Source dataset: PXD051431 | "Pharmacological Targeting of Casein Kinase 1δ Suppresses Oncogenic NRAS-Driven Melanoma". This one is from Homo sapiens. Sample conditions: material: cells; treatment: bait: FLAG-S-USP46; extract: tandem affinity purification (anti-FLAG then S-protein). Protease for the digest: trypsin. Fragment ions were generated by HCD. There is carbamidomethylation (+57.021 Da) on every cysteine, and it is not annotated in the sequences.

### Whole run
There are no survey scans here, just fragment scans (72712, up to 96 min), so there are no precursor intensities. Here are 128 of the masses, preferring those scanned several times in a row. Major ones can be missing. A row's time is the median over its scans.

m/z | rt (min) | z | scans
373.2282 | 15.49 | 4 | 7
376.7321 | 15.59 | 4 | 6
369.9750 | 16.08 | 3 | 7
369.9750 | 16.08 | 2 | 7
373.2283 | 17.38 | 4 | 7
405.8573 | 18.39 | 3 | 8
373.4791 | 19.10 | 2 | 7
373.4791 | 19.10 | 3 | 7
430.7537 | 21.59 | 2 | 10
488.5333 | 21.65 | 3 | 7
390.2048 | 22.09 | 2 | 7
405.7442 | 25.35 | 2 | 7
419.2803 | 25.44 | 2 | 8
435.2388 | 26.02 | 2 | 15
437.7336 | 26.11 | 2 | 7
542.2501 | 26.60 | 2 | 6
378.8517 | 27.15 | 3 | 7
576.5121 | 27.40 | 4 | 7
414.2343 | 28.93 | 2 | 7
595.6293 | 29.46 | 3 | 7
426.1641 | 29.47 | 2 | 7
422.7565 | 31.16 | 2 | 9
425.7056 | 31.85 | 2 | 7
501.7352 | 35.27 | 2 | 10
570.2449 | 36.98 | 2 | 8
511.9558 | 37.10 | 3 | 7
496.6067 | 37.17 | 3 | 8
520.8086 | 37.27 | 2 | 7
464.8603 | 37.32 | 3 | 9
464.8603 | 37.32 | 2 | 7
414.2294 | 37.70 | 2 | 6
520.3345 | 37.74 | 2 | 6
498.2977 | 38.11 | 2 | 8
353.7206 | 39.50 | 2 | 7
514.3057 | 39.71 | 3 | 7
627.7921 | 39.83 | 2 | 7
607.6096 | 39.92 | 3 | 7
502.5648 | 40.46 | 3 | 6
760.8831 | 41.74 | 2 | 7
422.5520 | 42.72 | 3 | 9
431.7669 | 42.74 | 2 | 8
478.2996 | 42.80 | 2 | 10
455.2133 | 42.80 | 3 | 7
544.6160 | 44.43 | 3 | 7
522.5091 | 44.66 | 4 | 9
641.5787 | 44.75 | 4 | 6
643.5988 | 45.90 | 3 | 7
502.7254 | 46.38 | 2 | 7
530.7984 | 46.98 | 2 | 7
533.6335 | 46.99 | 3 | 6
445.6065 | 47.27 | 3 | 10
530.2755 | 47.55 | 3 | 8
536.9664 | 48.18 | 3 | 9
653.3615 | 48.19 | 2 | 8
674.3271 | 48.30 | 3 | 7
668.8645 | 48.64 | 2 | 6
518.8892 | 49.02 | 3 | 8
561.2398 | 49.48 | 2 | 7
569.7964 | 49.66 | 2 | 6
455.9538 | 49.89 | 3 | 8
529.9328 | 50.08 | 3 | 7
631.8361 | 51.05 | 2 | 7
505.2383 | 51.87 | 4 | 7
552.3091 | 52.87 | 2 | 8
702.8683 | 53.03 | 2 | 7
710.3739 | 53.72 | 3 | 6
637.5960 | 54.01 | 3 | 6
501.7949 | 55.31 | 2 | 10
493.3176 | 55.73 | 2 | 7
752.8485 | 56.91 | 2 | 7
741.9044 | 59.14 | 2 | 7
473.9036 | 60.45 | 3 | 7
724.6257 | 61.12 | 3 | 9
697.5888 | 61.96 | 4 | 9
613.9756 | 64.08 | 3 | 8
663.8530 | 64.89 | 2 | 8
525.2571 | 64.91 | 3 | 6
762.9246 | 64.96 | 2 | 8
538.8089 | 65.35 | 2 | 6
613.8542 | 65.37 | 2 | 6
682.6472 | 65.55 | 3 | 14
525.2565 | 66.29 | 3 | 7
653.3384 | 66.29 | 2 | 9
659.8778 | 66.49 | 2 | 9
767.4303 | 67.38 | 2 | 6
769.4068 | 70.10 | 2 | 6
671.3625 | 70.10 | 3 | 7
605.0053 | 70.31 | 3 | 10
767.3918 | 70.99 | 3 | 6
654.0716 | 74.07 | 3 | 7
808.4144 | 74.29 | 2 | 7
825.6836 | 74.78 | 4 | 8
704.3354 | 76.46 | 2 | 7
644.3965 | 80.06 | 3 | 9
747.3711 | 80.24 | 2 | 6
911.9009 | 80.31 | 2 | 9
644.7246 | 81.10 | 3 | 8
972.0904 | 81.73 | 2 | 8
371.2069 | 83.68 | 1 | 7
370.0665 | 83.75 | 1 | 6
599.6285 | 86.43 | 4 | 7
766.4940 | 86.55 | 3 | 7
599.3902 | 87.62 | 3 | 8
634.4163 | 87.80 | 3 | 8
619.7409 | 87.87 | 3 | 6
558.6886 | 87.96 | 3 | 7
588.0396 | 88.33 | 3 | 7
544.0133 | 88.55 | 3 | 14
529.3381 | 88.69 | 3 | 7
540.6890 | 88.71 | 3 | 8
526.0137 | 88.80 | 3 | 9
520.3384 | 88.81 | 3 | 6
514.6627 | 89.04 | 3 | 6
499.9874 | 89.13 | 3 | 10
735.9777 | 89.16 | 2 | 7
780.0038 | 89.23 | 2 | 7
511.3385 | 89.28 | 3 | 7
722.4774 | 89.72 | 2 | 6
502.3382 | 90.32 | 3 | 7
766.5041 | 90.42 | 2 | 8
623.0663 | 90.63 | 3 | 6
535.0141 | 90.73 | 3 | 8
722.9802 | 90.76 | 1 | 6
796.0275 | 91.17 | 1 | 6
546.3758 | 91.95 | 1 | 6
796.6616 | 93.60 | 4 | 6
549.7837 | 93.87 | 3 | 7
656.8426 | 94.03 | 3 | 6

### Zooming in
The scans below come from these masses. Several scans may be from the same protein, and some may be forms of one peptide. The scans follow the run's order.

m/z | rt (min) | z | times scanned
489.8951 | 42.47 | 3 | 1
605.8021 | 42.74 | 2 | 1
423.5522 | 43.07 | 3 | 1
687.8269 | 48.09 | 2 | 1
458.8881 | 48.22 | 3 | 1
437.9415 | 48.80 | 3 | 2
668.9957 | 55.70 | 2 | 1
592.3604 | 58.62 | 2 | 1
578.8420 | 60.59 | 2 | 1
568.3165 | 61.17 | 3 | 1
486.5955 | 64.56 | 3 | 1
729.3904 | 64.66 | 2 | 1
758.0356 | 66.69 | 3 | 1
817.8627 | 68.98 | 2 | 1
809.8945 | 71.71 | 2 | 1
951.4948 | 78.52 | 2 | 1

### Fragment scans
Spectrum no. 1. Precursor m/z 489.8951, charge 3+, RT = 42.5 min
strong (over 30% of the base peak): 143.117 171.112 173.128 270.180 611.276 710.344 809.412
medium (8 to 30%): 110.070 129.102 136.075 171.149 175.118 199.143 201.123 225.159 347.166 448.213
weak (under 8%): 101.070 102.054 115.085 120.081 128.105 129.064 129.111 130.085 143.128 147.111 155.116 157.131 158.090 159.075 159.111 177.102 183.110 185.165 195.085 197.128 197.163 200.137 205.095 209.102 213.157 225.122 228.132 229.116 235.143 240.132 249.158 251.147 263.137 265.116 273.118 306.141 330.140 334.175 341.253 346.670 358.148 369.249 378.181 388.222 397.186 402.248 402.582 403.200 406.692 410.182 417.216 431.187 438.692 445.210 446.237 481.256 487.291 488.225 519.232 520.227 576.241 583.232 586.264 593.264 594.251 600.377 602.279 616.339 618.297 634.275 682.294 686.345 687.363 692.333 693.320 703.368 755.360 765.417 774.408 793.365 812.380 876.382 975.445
Peaks accounted for:
  175.118 y1
  583.232 y4
  682.294 y5
  410.182 y6++
  876.382 y7
  438.692 y7++
  520.227 y8++
  634.275 y10++
  201.123 b2
  158.090 y1-NH3
  519.232 y4-CH4SO
  618.297 y5-CH4SO
  755.360 y6-CH4SO
  378.181 y6-CH4SO++
  812.380 y7-CH4SO
  406.692 y7-CH4SO++
  975.445 y8-CH4SO
  488.225 y8-CH4SO++
  602.279 y10-CH4SO++
  183.110 b2-H2O
  173.128 a2
  110.070 immonium H
  136.075 immonium Y
Rank 1: TVDIYGHVTCM[Oxidation]R
Confidence in the match: highly likely
Not ruled out: none in contention
From: Receptor-type tyrosine-protein phosphatase F (PTPRF, P10586)
Probable co-eluting peptide: GIVVYTGDR [z=2] - b2 171.112, b3 270.180, y3 347.166, b4 369.249, y4 448.213, y5 611.276, y6 710.344, y7 809.412

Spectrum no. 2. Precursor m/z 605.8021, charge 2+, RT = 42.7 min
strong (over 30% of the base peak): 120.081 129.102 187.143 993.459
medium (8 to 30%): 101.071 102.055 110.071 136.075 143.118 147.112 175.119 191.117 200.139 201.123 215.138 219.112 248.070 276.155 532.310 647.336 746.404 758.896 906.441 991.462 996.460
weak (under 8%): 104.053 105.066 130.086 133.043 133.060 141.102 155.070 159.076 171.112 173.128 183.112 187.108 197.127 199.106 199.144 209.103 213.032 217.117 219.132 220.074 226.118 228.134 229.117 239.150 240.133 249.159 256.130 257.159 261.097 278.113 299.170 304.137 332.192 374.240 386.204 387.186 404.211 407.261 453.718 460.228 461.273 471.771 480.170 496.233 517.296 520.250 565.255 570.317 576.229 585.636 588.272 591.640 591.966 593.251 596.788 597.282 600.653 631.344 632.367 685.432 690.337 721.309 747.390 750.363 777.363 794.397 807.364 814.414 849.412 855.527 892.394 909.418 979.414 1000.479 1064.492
Peaks accounted for:
  276.155 y2
  404.211 y3
  517.296 y4
  631.344 y5
  794.397 y6
  909.418 y7
  996.460 y8
  215.138 b2
  386.204 y3-H2O
  387.186 y3-NH3
  777.363 y6-NH3
  892.394 y7-NH3
  197.127 b2-H2O
  187.143 a2
  596.788 prec-H2O++
  597.282 prec-NH3++
  480.170 internal SDYN
  101.071 immonium Q
  102.055 immonium E
  136.075 immonium Y
Rank 1: TLSDYNIQKE
Confidence in the match: almost certain
Not ruled out: none in contention
From: Ubiquitin-ribosomal protein eS31 fusion protein (RPS27A, P62979) (or a close relative)

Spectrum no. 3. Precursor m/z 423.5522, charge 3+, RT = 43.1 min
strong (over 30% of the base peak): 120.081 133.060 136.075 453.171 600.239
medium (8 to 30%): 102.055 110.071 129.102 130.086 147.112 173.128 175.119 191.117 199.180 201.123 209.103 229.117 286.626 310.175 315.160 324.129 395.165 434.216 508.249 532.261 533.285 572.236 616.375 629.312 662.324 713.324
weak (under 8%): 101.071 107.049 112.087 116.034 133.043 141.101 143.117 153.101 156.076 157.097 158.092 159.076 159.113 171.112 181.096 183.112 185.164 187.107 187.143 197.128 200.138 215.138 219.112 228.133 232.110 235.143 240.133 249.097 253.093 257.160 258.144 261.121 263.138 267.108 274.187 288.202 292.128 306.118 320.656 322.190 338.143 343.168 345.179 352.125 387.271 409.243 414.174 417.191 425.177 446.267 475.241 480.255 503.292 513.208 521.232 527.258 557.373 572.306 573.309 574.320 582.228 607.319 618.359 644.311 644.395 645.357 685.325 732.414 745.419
Peaks accounted for:
  175.119 y1
  274.187 y2
  434.216 y3
  533.285 y4
  662.324 y5
  209.103 b2
  324.129 b3
  395.165 b4
  508.249 b5
  607.319 b6
  158.092 y1-NH3
  257.160 y2-NH3
  417.191 y3-NH3
  644.311 y5-H2O
  306.118 b3-H2O
  480.255 a5
  102.055 immonium E
  110.071 immonium H
  112.087 immonium R-NH3
  133.043 immonium C(cam)
Rank 1: AHDALVEVCVR
Confidence in the match: almost certain
Not ruled out: none in contention
From: Plexin-A1 (PLXNA1, Q9UIW2)

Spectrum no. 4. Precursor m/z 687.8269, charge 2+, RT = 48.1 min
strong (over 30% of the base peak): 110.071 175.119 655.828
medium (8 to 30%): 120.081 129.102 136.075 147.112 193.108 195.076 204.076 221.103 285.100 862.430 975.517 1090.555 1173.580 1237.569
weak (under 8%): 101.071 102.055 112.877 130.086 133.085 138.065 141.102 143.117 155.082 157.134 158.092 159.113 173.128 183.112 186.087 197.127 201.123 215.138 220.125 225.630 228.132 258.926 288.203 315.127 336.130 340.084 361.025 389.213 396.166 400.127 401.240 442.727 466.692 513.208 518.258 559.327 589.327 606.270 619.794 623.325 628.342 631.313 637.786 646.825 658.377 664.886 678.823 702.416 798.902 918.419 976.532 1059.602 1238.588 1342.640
Peaks accounted for:
  175.119 y1
  389.213 y3
  589.327 y5
  702.416 y6
  862.430 y7
  975.517 y8
  1090.555 y9
  1237.569 y10
  285.100 b2
  400.127 b3
  513.208 b4
  158.092 y1-NH3
  221.103 b2-CH4SO
  336.130 b3-CH4SO
  655.828 prec-CH4SO++
  678.823 prec-H2O++
  110.071 immonium H
Rank 1: HM[Oxidation]DLCLTVVDR
Confidence in the match: almost certain
Not ruled out: none in contention
From: Polypeptide N-acetylgalactosaminyltransferase 2 (GALNT2, Q10471)

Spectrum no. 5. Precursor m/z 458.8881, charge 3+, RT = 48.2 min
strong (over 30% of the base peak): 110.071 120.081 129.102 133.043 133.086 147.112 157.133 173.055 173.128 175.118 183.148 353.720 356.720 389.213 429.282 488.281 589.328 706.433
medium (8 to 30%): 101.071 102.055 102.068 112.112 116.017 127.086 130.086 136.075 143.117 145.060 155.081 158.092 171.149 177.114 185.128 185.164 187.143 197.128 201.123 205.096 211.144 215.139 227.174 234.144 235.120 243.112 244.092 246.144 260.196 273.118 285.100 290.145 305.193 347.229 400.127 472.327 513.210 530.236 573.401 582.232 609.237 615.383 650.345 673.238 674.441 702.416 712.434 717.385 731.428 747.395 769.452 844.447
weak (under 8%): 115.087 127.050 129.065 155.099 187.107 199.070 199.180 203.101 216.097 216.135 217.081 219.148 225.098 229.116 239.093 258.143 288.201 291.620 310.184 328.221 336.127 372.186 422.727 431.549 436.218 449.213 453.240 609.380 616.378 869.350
Same neutral mass as scan 4, at another charge and at about the same time. The peaks in common include scan 4's b2, b3, b4, y1, y3, y5 and y6.
Peaks accounted for:
  175.118 y1
  290.145 y2
  389.213 y3
  488.281 y4
  589.328 y5
  702.416 y6
  285.100 b2
  400.127 b3
  513.210 b4
  673.238 b5
  158.092 y1-NH3
  273.118 y2-NH3
  372.186 y3-NH3
  336.127 b3-CH4SO
  449.213 b4-CH4SO
  110.071 immonium H
  133.043 immonium C(cam)
Rank 1: HM[Oxidation]DLCLTVVDR
Confidence in the match: almost certain
Not ruled out: none in contention
From: Polypeptide N-acetylgalactosaminyltransferase 2 (GALNT2, Q10471)

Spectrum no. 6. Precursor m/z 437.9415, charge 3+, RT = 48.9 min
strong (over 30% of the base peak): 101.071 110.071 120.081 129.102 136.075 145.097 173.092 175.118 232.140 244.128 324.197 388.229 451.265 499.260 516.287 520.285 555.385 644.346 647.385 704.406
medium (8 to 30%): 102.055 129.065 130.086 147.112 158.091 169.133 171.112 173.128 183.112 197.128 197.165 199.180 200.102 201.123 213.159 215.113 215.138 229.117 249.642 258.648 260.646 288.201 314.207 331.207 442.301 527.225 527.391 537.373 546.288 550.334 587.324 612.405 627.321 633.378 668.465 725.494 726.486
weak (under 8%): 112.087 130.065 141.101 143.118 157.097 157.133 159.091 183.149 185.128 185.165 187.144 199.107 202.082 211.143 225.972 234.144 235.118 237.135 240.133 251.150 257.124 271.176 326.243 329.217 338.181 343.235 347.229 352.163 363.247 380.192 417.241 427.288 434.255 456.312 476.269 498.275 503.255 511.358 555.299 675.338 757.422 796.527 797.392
Peaks accounted for:
  175.118 y1
  232.140 y2
  331.207 y3
  388.229 y4
  516.287 y5
  258.648 y5++
  587.324 y6
  644.346 y7
  757.422 y8
  343.235 b3
  442.301 b4
  555.385 b5
  668.465 b6
  725.494 b7
  363.247 b7++
  796.527 b8
  158.091 y1-NH3
  215.113 y2-NH3
  499.260 y5-NH3
  627.321 y7-NH3
  537.373 b5-H2O
  527.391 a5
  257.124 internal GAQ
  314.207 internal TLV
  326.243 internal LVL
  427.288 internal TLVL
  101.071 immonium Q
  112.087 immonium R-NH3
Rank 1: KTLVLIGAQGVGR
Confidence in the match: almost certain
Not ruled out: none in contention
From: MAGUK p55 subfamily member 2 (MPP2, Q14168) (or a close relative)

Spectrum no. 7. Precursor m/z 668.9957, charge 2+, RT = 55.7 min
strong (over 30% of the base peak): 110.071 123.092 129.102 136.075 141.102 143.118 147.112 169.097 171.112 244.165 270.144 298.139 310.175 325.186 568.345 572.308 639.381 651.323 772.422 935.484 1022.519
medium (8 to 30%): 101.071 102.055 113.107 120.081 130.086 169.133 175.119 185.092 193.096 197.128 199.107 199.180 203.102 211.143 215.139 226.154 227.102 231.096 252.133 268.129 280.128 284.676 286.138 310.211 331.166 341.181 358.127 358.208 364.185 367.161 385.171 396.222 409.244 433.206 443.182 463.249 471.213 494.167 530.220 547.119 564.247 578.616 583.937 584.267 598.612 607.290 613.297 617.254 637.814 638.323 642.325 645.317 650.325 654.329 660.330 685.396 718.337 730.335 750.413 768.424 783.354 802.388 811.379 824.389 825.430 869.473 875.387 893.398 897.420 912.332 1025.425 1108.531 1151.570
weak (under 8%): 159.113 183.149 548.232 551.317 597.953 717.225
Peaks accounted for: -
Rank 1: unknown

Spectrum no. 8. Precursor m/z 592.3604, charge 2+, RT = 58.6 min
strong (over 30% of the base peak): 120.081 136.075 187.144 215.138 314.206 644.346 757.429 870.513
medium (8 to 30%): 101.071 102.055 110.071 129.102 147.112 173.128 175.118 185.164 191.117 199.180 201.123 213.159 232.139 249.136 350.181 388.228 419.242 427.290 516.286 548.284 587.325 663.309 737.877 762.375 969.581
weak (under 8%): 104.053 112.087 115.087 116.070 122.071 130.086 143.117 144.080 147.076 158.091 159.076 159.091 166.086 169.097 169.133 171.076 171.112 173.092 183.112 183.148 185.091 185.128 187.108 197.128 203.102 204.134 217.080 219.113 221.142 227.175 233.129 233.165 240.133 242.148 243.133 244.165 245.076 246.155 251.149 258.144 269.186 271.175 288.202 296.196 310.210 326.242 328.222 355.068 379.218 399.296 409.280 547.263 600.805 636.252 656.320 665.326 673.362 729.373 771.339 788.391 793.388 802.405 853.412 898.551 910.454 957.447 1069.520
Against scan 6, the neutral mass is about 128.10 Da lighter. Recurring here: that scan's y1, y2, y4, y5, y6, y7 and y8. Shifted by that mass: scan 6's b3 to 215.138 (b2 here), b4 to 314.206 (b3 here), b5 to 427.290 (b4 here).
Peaks accounted for:
  175.118 y1
  232.139 y2
  388.228 y4
  516.286 y5
  587.325 y6
  644.346 y7
  757.429 y8
  379.218 y8++
  870.513 y9
  969.581 y10
  215.138 b2
  314.206 b3
  427.290 b4
  158.091 y1-NH3
  197.128 b2-H2O
  296.196 b3-H2O
  409.280 b4-H2O
  187.144 a2
  399.296 a4
  143.117 internal IG-CO
  171.112 internal IG
  185.164 internal LV-CO
  199.180 internal LI-CO
  213.159 internal LV
  227.175 internal LI
  242.148 internal IGA
  326.242 internal LVL
  101.071 immonium Q
  112.087 immonium R-NH3
Rank 1: TLVLIGAQGVGR
Confidence in the match: almost certain
Not ruled out: none in contention
From: MAGUK p55 subfamily member 2 (MPP2, Q14168) (or a close relative)

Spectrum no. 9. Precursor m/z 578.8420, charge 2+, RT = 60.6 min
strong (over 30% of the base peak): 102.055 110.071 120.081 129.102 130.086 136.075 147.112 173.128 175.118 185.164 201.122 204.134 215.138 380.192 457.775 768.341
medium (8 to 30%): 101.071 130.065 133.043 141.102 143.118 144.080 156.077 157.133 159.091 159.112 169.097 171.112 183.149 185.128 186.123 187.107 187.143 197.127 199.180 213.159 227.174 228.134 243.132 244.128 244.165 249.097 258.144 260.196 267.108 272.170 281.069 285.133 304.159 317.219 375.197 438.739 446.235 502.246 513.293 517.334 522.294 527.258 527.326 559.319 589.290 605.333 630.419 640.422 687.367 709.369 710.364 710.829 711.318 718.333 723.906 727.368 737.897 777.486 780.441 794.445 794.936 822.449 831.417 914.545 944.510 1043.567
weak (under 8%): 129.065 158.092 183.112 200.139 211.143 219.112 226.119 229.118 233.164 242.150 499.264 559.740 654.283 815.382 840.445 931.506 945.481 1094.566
Peaks accounted for:
  147.112 y1
  204.134 y2
  317.219 y3
  517.334 y5
  630.419 y6
  777.486 y7
  914.545 y8
  457.775 y8++
  522.294 y9++
  243.132 b2
  380.192 b3
  527.258 b4
  727.368 b6
  840.445 b7
  129.102 y1-H2O
  130.086 y1-NH3
  186.123 y2-H2O
  187.107 y2-NH3
  513.293 y9-H2O++
  709.369 b6-H2O
  822.449 b7-H2O
  215.138 a2
  499.264 a4
  102.055 immonium E
  110.071 immonium H
  120.081 immonium F
Rank 1: IEHFISILGK
Confidence in the match: almost certain
Not ruled out: none in contention
From: Volume-regulated anion channel subunit LRRC8C (LRRC8C, Q8TDW0) (or a close relative)

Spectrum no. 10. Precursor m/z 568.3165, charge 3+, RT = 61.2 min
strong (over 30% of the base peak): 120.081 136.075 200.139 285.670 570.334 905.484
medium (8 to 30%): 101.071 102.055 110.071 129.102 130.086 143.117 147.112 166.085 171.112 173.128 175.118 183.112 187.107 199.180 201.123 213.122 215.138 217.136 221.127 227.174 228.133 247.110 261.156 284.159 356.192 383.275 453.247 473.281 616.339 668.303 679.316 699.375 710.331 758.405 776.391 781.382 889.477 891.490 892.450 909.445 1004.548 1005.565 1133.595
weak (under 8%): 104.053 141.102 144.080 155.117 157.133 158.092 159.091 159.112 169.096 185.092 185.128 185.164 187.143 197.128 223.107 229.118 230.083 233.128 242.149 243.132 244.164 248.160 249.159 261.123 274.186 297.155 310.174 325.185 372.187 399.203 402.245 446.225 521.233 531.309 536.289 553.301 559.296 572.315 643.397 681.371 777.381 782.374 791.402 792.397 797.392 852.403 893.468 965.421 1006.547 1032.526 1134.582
Peaks accounted for:
  175.118 y1
  274.186 y2
  402.245 y3
  473.281 y4
  570.334 y5
  285.670 y5++
  699.375 y6
  227.174 b2
  383.275 b3
  905.484 b7
  453.247 b7++
  1004.548 b8
  1133.595 b9
  158.092 y1-NH3
  681.371 y6-H2O
  199.180 a2
  297.155 internal PAQ
  101.071 immonium Q
  102.055 immonium E
  120.081 immonium F
  136.075 immonium Y
Rank 1: ILRPYFDVEPAQVR
Confidence in the match: almost certain
Not ruled out: none in contention
From: Protein YIPF3 (YIPF3, Q9GZM5)

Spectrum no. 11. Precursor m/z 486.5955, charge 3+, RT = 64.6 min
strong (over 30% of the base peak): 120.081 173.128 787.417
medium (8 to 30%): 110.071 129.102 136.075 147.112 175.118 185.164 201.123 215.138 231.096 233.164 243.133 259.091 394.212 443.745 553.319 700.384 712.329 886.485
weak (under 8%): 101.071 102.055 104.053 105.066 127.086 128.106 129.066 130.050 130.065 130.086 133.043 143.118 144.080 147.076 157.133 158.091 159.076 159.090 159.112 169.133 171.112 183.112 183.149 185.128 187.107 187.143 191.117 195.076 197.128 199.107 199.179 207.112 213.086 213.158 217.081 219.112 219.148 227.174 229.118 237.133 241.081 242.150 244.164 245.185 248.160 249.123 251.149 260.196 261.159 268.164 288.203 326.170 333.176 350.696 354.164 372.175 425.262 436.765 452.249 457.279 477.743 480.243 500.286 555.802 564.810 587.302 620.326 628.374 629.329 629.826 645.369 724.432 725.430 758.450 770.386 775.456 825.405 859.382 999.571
Peaks accounted for:
  175.118 y1
  288.203 y2
  425.262 y3
  553.319 y4
  700.384 y5
  350.696 y5++
  787.417 y6
  394.212 y6++
  886.485 y7
  443.745 y7++
  999.571 y8
  500.286 y8++
  564.810 y9++
  629.329 y10++
  201.123 b2
  158.091 y1-NH3
  770.386 y6-NH3
  555.802 y9-H2O++
  620.326 y10-H2O++
  183.112 b2-H2O
  173.128 a2
  159.112 internal VS-CO
  185.164 internal IV-CO
  187.107 internal VS
  213.158 internal IV
  215.138 internal IE-CO
  231.096 internal EE-CO
  241.081 internal EE-H2O
  243.133 internal IE
  251.149 internal HL
  259.091 internal EE
  354.164 internal IEE-H2O
  372.175 internal IEE
  101.071 immonium Q
  102.055 immonium E
  110.071 immonium H
  120.081 immonium F
  629.826 y10++ isotope
Rank 1: SIEEIVSFQHLR
Confidence in the match: almost certain
Not ruled out: none in contention
From: Volume-regulated anion channel subunit LRRC8C (LRRC8C, Q8TDW0)

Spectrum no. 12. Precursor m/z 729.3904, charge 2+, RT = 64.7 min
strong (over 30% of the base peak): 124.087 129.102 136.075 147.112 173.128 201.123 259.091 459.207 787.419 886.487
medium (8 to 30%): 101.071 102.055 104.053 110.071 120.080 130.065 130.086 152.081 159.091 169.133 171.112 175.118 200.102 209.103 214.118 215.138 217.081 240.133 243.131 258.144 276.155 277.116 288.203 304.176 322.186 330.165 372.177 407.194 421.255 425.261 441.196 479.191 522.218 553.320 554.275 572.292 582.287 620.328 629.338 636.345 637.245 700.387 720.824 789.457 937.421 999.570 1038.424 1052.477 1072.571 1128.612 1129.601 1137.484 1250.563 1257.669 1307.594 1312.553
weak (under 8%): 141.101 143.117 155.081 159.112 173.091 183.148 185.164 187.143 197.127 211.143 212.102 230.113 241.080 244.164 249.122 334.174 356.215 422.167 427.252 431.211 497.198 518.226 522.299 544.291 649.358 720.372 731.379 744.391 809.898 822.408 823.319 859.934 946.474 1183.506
The same neutral mass as scan 11, at another charge and at about the same time. The peaks in common include scan 11's y1, y2, y3, y4, y5, y6, y7 and y8.
Peaks accounted for:
  175.118 y1
  288.203 y2
  425.261 y3
  553.320 y4
  700.387 y5
  787.419 y6
  886.487 y7
  999.570 y8
  1128.612 y9
  201.123 b2
  330.165 b3
  459.207 b4
  572.292 b5
  620.328 y10-H2O++
  441.196 b4-H2O
  554.275 b5-H2O
  173.128 a2
  431.211 a4
  334.174 internal VSF
  372.177 internal IEE
  101.071 immonium Q
  102.055 immonium E
  110.071 immonium H
  120.080 immonium F
Rank 1: SIEEIVSFQHLR
Confidence in the match: almost certain
Not ruled out: none in contention
From: Volume-regulated anion channel subunit LRRC8C (LRRC8C, Q8TDW0)

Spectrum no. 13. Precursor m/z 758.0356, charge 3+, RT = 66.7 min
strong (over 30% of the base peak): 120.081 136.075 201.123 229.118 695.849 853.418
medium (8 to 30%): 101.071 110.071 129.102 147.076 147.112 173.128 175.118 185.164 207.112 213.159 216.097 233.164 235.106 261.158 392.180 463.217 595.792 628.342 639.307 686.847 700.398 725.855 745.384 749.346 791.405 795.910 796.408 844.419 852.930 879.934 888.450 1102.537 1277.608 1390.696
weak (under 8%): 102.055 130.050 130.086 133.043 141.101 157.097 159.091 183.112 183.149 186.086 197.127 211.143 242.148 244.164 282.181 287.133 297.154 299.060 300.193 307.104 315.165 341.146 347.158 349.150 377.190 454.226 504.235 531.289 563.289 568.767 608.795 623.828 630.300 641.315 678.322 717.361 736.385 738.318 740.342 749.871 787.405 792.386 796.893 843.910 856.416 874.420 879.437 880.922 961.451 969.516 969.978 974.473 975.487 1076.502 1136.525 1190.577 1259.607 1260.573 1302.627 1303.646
Peaks accounted for: -
Rank 1: no peptide assigned

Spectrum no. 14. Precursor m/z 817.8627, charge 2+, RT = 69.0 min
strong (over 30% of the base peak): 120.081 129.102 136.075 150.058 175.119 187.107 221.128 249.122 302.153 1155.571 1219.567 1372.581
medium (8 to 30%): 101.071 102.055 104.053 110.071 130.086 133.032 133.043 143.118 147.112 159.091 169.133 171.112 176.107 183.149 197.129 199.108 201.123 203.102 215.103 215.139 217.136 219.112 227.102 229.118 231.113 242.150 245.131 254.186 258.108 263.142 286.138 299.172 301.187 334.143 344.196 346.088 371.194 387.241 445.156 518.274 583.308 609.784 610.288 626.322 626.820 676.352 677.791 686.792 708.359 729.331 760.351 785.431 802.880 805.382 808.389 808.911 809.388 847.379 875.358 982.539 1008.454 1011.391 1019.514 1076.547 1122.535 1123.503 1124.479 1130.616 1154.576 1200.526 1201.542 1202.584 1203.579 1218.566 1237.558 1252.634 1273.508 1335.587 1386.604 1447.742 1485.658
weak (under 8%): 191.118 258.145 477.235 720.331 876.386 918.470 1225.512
Peaks accounted for:
  150.058 y1
  263.142 y2
  760.351 y7
  1273.508 y11
  1386.604 y12
  249.122 b2
  477.235 b4
  875.358 b7
  1200.526 b10
  1372.581 b12
  686.792 b12++
  1485.658 b13
  245.131 y2-H2O
  302.153 y3-H2O
  231.113 b2-H2O
  344.196 b3-H2O
  677.791 b12-H2O++
  221.128 a2
  847.379 a7
  286.138 internal DGI
  102.055 immonium E
  104.053 immonium M
  110.071 immonium H
  120.081 immonium F
  133.043 immonium C(cam)
Rank 1: FTLDCTHPVEDGIM
Confidence in the match: almost certain
Not ruled out: none in contention
From: Large ribosomal subunit protein eL22 (RPL22, P35268)

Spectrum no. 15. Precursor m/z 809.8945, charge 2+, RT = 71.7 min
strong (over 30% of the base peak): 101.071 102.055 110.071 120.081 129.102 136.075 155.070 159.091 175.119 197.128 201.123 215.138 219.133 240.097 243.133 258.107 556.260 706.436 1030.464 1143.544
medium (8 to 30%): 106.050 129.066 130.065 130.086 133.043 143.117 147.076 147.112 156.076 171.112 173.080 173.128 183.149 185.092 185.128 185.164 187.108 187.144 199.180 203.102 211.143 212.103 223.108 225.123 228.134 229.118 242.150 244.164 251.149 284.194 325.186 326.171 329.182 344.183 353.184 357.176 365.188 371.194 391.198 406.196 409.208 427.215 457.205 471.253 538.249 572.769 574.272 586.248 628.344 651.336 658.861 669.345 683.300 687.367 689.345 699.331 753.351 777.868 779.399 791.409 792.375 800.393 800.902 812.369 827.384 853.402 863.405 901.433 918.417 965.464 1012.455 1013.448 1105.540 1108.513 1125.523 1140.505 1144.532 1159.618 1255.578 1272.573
Peaks accounted for:
  106.050 y1
  219.133 y2
  243.133 b2
  344.183 b3
  574.272 b5
  687.367 b6
  1030.464 b9
  1143.544 b10
  1272.573 b11
  201.123 y2-H2O
  329.182 y3-H2O
  800.393 y7-NH3
  225.123 b2-H2O
  326.171 b3-H2O
  427.215 b4-H2O
  556.260 b5-H2O
  669.345 b6-H2O
  1012.455 b9-H2O
  1013.448 b9-NH3
  1125.523 b10-H2O
  1255.578 b11-NH3
  102.055 a1
  215.138 a2
  800.902 prec-H2O++
  357.176 internal NIE
  371.194 internal IEQ
  457.205 internal IDNN
  101.071 immonium Q
Rank 1: ELTTEIDNNIEQIS
Confidence in the match: almost certain
Not ruled out: none in contention
From: Keratin, type I cytoskeletal 10 (KRT10, P13645) (or a close relative), a common contaminant

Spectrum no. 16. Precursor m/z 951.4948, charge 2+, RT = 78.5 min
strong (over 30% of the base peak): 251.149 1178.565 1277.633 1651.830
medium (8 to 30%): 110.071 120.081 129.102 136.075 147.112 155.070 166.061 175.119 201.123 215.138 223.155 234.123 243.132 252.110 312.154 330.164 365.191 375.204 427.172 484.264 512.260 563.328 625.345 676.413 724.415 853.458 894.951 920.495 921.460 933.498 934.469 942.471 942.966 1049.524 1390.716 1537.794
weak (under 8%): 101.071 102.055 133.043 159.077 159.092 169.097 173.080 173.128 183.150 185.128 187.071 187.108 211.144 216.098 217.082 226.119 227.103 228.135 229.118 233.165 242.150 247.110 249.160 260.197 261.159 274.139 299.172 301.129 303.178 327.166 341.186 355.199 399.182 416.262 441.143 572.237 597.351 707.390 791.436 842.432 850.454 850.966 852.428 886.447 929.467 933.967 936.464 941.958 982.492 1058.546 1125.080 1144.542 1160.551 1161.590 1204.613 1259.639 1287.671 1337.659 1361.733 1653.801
Peaks accounted for:
  175.119 y1
  303.178 y2
  416.262 y3
  563.328 y4
  676.413 y5
  791.436 y6
  1049.524 y8
  1178.565 y9
  1277.633 y10
  1390.716 y11
  1537.794 y12
  1651.830 y13
  894.951 y14++
  251.149 b2
  365.191 b3
  512.260 b4
  625.345 b5
  724.415 b6
  853.458 b7
  982.492 b8
  1160.551 y9-H2O
  1259.639 y10-H2O
  707.390 b6-NH3
  223.155 a2
  484.264 a4
  597.351 a5
  942.966 prec-NH3++
  201.123 internal VE-CO
  229.118 internal VE
  233.165 internal FL-CO
  242.150 internal LQ
  252.110 internal HN
  261.159 internal FL
  375.204 internal NFL
  101.071 immonium Q
  102.055 immonium E
  110.071 immonium H
  120.081 immonium F
Rank 1: LHNFLVEEEDLFLQR
Confidence in the match: almost certain
Not ruled out: none in contention
From: E3 ubiquitin-protein ligase TRIM4 (TRIM4, Q9C037)

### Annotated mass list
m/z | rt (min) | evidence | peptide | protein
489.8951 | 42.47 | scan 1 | TVDIYGHVTCM[Oxidation]R | PTPRF
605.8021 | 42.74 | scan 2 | TLSDYNIQKE | RPS27A (or a close relative)
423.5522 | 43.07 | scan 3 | AHDALVEVCVR | PLXNA1
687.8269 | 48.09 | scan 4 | HM[Oxidation]DLCLTVVDR | GALNT2
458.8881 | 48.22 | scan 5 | HM[Oxidation]DLCLTVVDR | GALNT2
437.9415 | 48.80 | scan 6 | KTLVLIGAQGVGR | MPP2 (or a close relative)
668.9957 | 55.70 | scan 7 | unlabelled | -
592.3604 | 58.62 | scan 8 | TLVLIGAQGVGR | MPP2 (or a close relative)
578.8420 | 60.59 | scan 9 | IEHFISILGK | LRRC8C (or a close relative)
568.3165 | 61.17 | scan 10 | ILRPYFDVEPAQVR | YIPF3
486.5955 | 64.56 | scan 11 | SIEEIVSFQHLR | LRRC8C
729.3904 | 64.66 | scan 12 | SIEEIVSFQHLR | LRRC8C
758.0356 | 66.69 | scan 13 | unlabelled | -
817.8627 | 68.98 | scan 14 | FTLDCTHPVEDGIM | RPL22
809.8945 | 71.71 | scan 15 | ELTTEIDNNIEQIS | KRT10 (or a close relative), a contaminant
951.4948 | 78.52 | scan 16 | LHNFLVEEEDLFLQR | TRIM4

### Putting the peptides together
- Scans 6 and 8: 2 peptides of MAGUK p55 subfamily member 2 (MPP2, Q14168). These scans cover residues 375-387 of its 576 residues. Each could also come from a close relative.
- Scans 9, 11 and 12: 2 peptides of Volume-regulated anion channel subunit LRRC8C (LRRC8C, Q8TDW0). These scans cover residues 155-164 and 626-637 of its 803 residues. 1 of the peptides could also come from a close relative.